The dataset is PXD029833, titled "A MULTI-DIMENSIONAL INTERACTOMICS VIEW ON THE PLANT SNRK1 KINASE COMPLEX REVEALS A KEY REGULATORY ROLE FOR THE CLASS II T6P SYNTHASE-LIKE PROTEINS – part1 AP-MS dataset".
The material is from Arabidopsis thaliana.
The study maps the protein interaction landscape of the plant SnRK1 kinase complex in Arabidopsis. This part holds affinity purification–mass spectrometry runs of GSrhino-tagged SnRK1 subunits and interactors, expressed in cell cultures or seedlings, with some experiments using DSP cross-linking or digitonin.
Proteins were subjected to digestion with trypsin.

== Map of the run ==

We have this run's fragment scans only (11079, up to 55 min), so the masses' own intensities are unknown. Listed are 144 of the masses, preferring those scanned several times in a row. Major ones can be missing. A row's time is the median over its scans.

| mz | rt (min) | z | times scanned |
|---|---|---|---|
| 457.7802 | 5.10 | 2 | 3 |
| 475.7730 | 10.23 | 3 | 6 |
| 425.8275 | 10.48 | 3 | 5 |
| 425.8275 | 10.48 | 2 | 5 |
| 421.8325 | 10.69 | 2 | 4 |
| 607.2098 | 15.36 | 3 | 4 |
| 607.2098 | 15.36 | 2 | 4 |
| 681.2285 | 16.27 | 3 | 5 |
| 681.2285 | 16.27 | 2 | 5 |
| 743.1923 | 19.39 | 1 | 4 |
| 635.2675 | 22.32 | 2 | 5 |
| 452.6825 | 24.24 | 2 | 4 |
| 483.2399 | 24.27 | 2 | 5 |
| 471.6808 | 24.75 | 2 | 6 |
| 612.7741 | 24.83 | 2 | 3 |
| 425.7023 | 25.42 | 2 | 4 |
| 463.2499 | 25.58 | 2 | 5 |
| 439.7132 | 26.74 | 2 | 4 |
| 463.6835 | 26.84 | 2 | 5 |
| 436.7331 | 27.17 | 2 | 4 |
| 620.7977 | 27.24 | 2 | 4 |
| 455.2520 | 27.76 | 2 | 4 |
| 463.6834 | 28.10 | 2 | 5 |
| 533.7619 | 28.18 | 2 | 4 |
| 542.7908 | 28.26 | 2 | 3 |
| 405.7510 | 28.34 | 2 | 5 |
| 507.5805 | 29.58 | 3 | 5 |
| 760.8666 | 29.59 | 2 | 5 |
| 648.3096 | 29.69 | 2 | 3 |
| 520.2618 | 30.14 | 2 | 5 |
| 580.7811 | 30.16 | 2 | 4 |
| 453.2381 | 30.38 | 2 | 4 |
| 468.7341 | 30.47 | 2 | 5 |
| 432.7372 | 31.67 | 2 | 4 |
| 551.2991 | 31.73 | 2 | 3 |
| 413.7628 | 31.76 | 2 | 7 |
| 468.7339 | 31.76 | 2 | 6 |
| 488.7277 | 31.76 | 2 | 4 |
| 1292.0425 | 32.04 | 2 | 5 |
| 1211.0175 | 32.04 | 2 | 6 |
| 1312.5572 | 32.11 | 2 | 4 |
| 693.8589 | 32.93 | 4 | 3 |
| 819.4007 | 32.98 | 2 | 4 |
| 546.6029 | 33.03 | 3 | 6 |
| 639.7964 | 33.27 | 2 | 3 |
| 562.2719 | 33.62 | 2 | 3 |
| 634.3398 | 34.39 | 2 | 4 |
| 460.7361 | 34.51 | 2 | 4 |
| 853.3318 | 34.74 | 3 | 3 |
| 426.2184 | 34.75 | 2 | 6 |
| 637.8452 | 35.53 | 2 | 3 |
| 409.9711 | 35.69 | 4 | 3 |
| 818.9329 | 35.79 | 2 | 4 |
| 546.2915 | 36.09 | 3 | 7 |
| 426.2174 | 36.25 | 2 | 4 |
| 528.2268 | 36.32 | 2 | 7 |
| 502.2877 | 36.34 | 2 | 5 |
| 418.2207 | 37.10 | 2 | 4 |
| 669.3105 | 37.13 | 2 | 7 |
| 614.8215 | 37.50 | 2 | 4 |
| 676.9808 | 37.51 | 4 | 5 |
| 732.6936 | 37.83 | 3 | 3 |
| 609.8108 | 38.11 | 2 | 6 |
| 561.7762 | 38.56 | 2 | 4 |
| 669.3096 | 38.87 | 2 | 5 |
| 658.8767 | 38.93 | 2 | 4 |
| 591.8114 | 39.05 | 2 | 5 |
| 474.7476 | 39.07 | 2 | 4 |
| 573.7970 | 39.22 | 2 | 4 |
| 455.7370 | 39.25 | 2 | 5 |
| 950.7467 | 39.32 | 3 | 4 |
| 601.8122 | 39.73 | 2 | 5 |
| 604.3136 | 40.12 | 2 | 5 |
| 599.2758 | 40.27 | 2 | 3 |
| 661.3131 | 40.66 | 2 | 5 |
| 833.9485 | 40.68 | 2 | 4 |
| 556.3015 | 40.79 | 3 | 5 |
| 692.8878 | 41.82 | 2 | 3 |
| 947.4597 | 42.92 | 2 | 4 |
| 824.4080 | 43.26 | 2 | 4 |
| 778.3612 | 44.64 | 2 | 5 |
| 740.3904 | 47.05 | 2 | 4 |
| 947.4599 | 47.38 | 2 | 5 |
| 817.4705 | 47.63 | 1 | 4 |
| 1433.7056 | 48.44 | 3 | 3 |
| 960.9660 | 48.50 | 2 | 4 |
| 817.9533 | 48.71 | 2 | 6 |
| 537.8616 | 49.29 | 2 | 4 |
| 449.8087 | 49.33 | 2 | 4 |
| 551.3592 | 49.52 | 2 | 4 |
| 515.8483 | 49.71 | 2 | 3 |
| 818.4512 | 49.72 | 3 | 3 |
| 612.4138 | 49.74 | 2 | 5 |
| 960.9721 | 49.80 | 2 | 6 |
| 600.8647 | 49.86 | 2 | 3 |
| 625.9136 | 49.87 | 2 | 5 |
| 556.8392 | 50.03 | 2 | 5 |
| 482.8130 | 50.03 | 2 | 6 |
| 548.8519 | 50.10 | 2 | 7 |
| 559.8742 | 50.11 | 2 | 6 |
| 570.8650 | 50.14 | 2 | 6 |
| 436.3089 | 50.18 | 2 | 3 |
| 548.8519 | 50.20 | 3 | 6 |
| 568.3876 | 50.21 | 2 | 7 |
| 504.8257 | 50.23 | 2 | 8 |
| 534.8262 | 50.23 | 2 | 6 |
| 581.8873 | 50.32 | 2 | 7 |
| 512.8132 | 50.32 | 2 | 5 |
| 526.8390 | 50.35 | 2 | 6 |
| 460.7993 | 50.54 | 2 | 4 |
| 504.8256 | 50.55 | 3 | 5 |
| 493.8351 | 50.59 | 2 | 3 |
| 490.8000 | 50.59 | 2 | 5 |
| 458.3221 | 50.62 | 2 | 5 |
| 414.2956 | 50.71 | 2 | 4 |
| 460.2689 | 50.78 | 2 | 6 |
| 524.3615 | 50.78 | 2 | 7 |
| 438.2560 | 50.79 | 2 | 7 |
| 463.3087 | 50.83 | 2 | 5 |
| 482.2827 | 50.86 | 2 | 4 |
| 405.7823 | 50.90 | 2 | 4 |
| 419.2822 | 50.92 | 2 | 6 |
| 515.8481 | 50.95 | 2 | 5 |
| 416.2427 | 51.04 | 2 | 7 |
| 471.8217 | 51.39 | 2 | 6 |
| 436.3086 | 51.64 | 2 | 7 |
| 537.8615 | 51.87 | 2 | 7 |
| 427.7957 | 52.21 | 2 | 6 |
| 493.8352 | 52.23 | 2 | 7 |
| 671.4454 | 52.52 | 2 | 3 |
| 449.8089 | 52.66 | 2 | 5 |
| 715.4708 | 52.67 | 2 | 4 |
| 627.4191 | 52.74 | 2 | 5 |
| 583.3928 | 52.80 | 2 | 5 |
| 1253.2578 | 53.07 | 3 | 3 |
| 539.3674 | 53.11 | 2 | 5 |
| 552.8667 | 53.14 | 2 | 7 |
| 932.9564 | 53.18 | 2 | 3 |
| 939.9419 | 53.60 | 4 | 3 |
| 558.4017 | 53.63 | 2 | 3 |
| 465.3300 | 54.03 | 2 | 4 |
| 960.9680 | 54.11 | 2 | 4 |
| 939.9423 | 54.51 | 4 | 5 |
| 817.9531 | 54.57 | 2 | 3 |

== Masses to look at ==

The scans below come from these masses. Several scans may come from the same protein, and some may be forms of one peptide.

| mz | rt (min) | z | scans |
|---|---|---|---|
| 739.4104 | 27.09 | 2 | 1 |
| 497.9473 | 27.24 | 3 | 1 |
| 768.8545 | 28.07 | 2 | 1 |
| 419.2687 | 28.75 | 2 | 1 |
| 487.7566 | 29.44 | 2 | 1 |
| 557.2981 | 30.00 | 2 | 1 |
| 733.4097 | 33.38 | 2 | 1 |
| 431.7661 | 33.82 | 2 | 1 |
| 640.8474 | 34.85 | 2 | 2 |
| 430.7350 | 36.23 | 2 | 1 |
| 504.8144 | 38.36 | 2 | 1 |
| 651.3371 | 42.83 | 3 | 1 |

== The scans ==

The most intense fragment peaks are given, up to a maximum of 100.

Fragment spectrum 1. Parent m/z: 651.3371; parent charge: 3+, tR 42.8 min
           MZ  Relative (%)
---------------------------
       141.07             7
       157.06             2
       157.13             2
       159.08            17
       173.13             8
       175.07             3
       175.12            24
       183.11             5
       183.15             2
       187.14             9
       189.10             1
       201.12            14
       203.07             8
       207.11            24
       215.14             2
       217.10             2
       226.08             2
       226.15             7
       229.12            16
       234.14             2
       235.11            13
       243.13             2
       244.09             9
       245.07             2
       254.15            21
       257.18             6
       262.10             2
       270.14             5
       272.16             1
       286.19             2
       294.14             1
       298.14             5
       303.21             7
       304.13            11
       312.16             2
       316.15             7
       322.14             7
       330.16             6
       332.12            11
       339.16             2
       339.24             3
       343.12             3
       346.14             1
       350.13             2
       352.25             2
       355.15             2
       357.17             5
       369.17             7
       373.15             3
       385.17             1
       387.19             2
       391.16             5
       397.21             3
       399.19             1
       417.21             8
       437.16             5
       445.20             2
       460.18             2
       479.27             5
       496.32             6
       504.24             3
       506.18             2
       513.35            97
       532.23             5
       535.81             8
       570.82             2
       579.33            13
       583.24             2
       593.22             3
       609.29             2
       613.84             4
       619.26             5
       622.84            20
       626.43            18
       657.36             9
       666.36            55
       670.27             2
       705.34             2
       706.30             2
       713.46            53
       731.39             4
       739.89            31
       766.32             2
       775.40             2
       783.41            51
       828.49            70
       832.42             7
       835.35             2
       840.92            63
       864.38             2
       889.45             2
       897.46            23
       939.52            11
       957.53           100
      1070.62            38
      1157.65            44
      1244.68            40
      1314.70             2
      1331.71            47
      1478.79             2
Matches:
* GTLDSFSSSLEDSLPIKR (confidence 99%)
Peak identities: b2-H2O = 141.07, internal SS-H2O = 157.06, b2 = 159.08, internal SL-CO = 173.13, internal SS = 175.07, y1 = 175.12, internal SL-H2O = 183.11, internal TL-CO = 187.14, internal SL = 201.12, internal DS = 203.07, internal SF-CO = 207.11, internal TL = 215.14, internal SF-H2O = 217.10, internal LD = 229.12, internal SF = 235.11, internal LE = 243.13, internal SSS-H2O = 244.09, b3-H2O = 254.15, y4++ = 257.18, internal SSS = 262.10, b3 = 272.16, y2-NH3 = 286.19, internal LDS-H2O = 298.14, y2 = 303.21, internal SFS-H2O = 304.13, internal TLD-H2O = 312.16, internal LDS = 316.15, internal SFS = 322.14, internal TLD = 330.16, internal DSF-H2O = 332.12, internal PIK = 339.24, internal DSF = 350.13, b4-H2O = 369.17, b4 = 387.19, internal DSFS = 437.16, y8++ = 479.27, y4-NH3 = 496.32, y4 = 513.35, y9++ = 535.81, y10-NH3++ = 570.82, y10++ = 579.33, y11-H2O++ = 613.84, y11++ = 622.84, y5 = 626.43, y12-H2O++ = 657.36, y12++ = 666.36, y6 = 713.46, y13++ = 739.89, y14++ = 783.41, y7 = 828.49, y15-NH3++ = 832.42, y15++ = 840.92, b17++ = 889.45, y16++ = 897.46, y8-H2O = 939.52, y8 = 957.53, y9 = 1070.62, y10 = 1157.65, y11 = 1244.68, y12 = 1331.71, y13 = 1478.79

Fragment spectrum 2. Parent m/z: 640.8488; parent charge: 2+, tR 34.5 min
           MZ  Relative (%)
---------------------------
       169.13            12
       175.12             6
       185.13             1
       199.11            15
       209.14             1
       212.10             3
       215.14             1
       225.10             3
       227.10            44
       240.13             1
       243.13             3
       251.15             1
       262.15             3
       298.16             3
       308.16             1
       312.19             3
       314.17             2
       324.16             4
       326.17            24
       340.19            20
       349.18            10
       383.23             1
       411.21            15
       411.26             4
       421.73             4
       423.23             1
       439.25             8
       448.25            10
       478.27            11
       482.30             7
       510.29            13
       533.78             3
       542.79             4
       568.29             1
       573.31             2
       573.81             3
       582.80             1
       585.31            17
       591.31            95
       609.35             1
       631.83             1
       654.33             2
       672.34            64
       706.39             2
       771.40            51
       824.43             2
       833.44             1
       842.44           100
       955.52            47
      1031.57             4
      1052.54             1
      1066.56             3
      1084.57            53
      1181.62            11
Matches:
* VPEIAVSHVSSR (confidence 99%)
Peak identities: a2 = 169.13, y1 = 175.12, internal IA = 185.13, internal PE-CO = 199.11, internal EI-CO = 215.14, internal SH = 225.10, internal PE = 227.10, internal EI = 243.13, y2 = 262.15, b3-H2O = 308.16, internal EIA = 314.17, internal VSH = 324.16, b3 = 326.17, internal PEI = 340.19, y3 = 349.18, y8++ = 421.73, internal VSHV = 423.23, b4 = 439.25, y4 = 448.25, y9++ = 478.27, a5 = 482.30, b5 = 510.29, y10-H2O++ = 533.78, y10++ = 542.79, y11-NH3++ = 582.80, y5 = 585.31, y11++ = 591.31, b6 = 609.35, y6-H2O = 654.33, y6 = 672.34, y7 = 771.40, y8-H2O = 824.43, b8 = 833.44, y8 = 842.44, y9 = 955.52, y10-H2O = 1066.56, y10 = 1084.57, y11 = 1181.62

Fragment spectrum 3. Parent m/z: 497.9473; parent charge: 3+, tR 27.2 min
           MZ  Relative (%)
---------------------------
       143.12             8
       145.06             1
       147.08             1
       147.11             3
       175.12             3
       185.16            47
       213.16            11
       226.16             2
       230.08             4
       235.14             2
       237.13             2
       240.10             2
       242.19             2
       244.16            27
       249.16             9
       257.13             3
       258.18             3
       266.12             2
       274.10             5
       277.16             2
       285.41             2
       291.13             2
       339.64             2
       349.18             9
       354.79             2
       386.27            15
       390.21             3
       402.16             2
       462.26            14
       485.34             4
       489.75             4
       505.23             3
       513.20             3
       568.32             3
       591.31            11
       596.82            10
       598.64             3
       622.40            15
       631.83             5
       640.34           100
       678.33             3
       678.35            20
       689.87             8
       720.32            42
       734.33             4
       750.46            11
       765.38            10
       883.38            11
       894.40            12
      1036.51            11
Matches:
* LVSGEQQQHVK[Methyl]PK (confidence 90%)
Peak identities: internal SG = 145.06, y1 = 147.11, a2 = 185.16, b2 = 213.16, y2-H2O = 226.16, internal HV = 237.13, internal VK[Methyl] = 242.19, y2 = 244.16, internal QQ = 257.13, internal QH = 266.12, internal SGE = 274.10, y3 = 386.27, internal SGEQ = 402.16, y4 = 485.34, y9++ = 568.32, y10++ = 596.82, y5 = 622.40, y11-NH3++ = 631.83, y11++ = 640.34, y12++ = 689.87, y6 = 750.46

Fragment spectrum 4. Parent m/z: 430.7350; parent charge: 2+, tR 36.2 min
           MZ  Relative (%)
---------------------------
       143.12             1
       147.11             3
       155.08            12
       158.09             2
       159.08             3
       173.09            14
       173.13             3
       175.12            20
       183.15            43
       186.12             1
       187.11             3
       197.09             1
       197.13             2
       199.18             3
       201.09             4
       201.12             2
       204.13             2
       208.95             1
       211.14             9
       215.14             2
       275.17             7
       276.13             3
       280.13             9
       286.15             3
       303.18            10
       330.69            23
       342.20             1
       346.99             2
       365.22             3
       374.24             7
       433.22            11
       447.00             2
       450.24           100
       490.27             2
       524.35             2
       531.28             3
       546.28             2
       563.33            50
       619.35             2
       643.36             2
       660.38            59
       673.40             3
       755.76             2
Matches:
* EAPIFQR (confidence 99%)
Peak identities: y1-NH3 = 158.09, a2 = 173.09, y1 = 175.12, internal PI-CO = 183.15, b2 = 201.09, internal PI = 211.14, internal FQ = 276.13, b3-H2O = 280.13, y2-NH3 = 286.15, y2 = 303.18, y5++ = 330.69, y3-NH3 = 433.22, y3 = 450.24, y4 = 563.33, y5-NH3 = 643.36, y5 = 660.38

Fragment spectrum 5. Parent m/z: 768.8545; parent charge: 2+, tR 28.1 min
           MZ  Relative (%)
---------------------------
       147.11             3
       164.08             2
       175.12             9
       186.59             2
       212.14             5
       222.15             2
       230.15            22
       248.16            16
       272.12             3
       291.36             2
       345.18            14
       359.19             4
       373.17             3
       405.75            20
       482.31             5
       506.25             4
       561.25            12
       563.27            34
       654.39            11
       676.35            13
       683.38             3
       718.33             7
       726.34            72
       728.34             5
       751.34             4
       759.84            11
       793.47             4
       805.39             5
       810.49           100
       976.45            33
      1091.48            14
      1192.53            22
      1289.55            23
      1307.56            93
Matches:
* TKDTDGNEIGEETK (confidence 99%)
Peak identities: y1 = 147.11, b2-H2O = 212.14, b2 = 230.15, y2 = 248.16, b3 = 345.18, y3-H2O = 359.19, y4 = 506.25, b5 = 561.25, y5 = 563.27, y6 = 676.35, y13++ = 718.33, p-H2O++ = 759.84, y7 = 805.39, y9 = 976.45, y10 = 1091.48, y11 = 1192.53, b12 = 1289.55, y12 = 1307.56

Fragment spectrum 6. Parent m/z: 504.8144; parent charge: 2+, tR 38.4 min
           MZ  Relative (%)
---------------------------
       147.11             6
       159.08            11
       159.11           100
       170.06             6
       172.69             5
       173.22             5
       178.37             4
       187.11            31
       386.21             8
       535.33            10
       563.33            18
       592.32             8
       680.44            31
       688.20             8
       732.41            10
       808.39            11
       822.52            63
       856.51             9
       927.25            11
Matches:
* SVAAGLHLIK (confidence 90%)
Peak identities: y1 = 147.11, a2 = 159.11, b2 = 187.11, y6 = 680.44, y8 = 822.52

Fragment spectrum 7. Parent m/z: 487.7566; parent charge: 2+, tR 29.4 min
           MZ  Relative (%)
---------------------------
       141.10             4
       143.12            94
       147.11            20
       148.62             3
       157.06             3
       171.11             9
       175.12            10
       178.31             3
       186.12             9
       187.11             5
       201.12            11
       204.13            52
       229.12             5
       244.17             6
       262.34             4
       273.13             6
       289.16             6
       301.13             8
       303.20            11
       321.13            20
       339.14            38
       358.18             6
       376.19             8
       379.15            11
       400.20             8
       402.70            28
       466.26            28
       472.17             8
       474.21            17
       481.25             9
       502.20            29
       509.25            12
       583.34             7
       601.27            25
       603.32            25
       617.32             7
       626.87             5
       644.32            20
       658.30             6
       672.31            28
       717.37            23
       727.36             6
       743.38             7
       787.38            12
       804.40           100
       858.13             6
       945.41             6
Matches:
* GLSNHYVGK (confidence 99%)
Peak identities: a2 = 143.12, y1 = 147.11, b2 = 171.11, y2-H2O = 186.12, y2-NH3 = 187.11, internal LS = 201.12, y2 = 204.13, internal HY-CO = 273.13, internal HY = 301.13, y3 = 303.20, internal SNH-H2O = 321.13, internal SNH = 339.14, internal HYV = 400.20, y7++ = 402.70, y4 = 466.26, a5 = 481.25, internal SNHY = 502.20, b5 = 509.25, y5 = 603.32, a6 = 644.32, b6 = 672.31, y6 = 717.37, y7 = 804.40

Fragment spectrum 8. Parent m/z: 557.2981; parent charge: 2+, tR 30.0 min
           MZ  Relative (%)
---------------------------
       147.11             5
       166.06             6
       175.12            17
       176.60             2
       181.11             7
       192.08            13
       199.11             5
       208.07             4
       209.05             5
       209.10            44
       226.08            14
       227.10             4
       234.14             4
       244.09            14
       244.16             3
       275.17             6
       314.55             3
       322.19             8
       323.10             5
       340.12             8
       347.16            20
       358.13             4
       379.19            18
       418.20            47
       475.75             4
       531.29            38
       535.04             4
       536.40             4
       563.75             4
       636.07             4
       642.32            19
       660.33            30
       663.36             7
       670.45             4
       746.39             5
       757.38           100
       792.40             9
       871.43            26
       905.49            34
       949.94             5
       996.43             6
Matches:
* AHLETTNLSK (confidence 98%)
Peak identities: y1 = 147.11, a2 = 181.11, b2 = 209.10, y2 = 234.14, b3 = 322.19, y6 = 663.36, y7 = 792.40, y8 = 905.49
Probably mixed in: ENNPELAGDR, 2+, precursor 557.76. Ions: y1 = 175.12, b2 = 244.09, y3 = 347.16, b3 = 358.13, y4 = 418.20, y5 = 531.29, y6 = 660.33, y7 = 757.38, y8 = 871.43

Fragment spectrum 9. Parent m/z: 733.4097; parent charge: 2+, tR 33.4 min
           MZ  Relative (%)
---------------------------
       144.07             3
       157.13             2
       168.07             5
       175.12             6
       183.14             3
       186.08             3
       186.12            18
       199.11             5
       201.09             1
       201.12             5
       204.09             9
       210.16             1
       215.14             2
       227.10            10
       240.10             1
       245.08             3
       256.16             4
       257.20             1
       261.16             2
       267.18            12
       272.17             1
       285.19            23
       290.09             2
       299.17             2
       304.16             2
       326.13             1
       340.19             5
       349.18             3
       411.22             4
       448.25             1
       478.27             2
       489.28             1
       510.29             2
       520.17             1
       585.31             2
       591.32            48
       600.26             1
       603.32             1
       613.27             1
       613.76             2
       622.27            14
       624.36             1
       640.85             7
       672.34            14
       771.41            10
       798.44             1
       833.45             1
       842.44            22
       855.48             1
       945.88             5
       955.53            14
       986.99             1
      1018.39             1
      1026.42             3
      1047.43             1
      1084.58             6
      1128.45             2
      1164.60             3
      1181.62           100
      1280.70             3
Against scan 2, this peptide measures about 185.12 Da heavier. The peaks in common include scan 2's y6, y7, y8, y9, y9++, y10, y11 and y11++. Moved by the same mass: scan 2's b4 to 624.36 (b6 here).
Matches:
* GKVPEIAVSHVSSR (confidence 99%)
Peak identities: y1 = 175.12, b2 = 186.12, internal PE-CO = 199.11, internal PE = 227.10, a3 = 257.20, b3-H2O = 267.18, b3 = 285.19, internal PEI = 340.19, y3 = 349.18, internal PEIA = 411.22, y4 = 448.25, y9++ = 478.27, internal PEIAV = 510.29, y5 = 585.31, y11++ = 591.32, b6 = 624.36, y12++ = 640.85, y6 = 672.34, y7 = 771.41, y8 = 842.44, y9 = 955.53, y10 = 1084.58, y11-NH3 = 1164.60, y11 = 1181.62, y12 = 1280.70

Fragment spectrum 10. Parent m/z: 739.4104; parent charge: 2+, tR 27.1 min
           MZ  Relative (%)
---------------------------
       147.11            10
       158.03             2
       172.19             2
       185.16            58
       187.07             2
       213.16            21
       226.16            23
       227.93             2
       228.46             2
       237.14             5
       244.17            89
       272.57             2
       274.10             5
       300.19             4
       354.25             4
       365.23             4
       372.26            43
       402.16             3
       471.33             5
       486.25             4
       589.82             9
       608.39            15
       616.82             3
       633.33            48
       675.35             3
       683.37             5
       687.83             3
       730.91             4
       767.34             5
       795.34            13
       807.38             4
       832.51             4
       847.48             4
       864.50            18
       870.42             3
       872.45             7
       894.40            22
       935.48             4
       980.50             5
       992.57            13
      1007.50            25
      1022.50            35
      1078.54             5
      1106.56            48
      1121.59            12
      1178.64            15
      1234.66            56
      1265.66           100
Against scan 3, this peptide measures about 14.01 Da lighter. The peaks in common include that scan's b2, y1 and y2. Moved by the same mass, divided by the ion's charge: that scan's y3 to 372.26, y4 to 471.33, y5 to 608.39, y10++ to 589.82, y11++ to 633.33.
Matches:
* LVSGEQQQHVKPK (confidence 99%)
Peak identities: y1 = 147.11, a2 = 185.16, internal GE = 187.07, b2 = 213.16, y2-H2O = 226.16, internal HV = 237.14, y2 = 244.17, internal SGE = 274.10, b3 = 300.19, y3-H2O = 354.25, internal HVK = 365.23, y3 = 372.26, internal SGEQ = 402.16, y4 = 471.33, b5 = 486.25, y10++ = 589.82, y5 = 608.39, y11++ = 633.33, p-NH3++ = 730.91, y7-NH3 = 847.48, y7 = 864.50, b8 = 870.42, y8 = 992.57, b9 = 1007.50, b10 = 1106.56, y9 = 1121.59, y10 = 1178.64, b11 = 1234.66, y11 = 1265.66

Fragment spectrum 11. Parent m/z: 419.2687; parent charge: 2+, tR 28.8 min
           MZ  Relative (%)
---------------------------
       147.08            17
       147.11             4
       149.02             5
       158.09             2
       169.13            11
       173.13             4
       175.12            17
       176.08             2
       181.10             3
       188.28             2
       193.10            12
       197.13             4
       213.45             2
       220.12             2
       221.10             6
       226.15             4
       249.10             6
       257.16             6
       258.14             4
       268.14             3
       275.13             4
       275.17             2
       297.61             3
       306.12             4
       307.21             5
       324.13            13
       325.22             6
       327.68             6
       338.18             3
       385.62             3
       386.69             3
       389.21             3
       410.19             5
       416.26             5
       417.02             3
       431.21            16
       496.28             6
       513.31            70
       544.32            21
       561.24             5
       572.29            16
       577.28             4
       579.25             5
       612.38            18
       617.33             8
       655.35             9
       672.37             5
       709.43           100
Matches:
* KPVPLQR (confidence 99%)
Peak identities: y1-NH3 = 158.09, internal PV-CO = 169.13, y1 = 175.12, internal PV = 197.13, b2 = 226.15, y4++ = 257.16, b3-H2O = 307.21, b3 = 325.22, y3 = 416.26, y4-NH3 = 496.28, y4 = 513.31, y5 = 612.38, y6 = 709.43

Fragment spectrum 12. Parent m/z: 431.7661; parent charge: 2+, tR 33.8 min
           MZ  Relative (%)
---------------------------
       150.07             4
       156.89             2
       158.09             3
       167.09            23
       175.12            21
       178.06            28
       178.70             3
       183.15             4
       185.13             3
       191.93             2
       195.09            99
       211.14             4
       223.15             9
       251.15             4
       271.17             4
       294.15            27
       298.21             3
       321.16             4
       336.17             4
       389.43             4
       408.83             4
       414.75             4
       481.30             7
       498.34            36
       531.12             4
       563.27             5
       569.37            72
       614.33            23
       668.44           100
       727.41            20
Matches:
* GHVAPLLR (confidence 99%)
Peak identities: y1-NH3 = 158.09, a2 = 167.09, y1 = 175.12, internal PL-CO = 183.15, b2 = 195.09, internal PL = 211.14, y2-NH3 = 271.17, b3 = 294.15, y4 = 498.34, y5 = 569.37, y6 = 668.44

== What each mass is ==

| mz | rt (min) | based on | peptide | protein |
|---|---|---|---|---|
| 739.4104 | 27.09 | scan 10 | LVSGEQQQHVKPK | APUM24 |
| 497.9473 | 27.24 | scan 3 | LVSGEQQQHVK[Methyl]PK | APUM24 |
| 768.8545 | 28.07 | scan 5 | TKDTDGNEIGEETK | APUM24 |
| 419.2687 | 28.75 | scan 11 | KPVPLQR | EMB2765 (A0A178VV92) |
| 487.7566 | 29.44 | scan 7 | GLSNHYVGK | O3L6 |
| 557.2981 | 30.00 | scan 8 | AHLETTNLSK | SEC8 |
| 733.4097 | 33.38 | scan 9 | GKVPEIAVSHVSSR | APUM24 |
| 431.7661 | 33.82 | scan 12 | GHVAPLLR | APUM24 |
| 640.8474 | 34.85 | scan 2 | VPEIAVSHVSSR | APUM24 |
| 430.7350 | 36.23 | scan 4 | EAPIFQR | EMB2765 (A0A178VV92) |
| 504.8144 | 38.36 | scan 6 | SVAAGLHLIK | SEC8 |
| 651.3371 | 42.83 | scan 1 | GTLDSFSSSLEDSLPIKR | O3L6 |

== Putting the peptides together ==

- Scans 1 and 7: 2 peptides of Protein OXIDATIVE STRESS 3 LIKE 6 (O3L6, Q945P6). These scans cover residues 92-118 of its 245 residues.
- Scans 2, 3, 5, 9, 10 and 12: 5 peptides of Pumilio homolog 24 (APUM24, Q9LRZ3). These scans cover residues 33-45, 121-134, 193-200 and 436-449 of its 641 residues.
- Scans 4 and 11: 2 peptides of EMB2765 (AXX17_At2g35650, A0A178VV92). These scans cover residues 95-101 and 1223-1229 of its 1509 residues.
- Scans 6 and 8: 2 peptides of Exocyst complex component SEC8 (SEC8, Q93YU5). These scans cover residues 376-385 and 394-403 of its 1053 residues.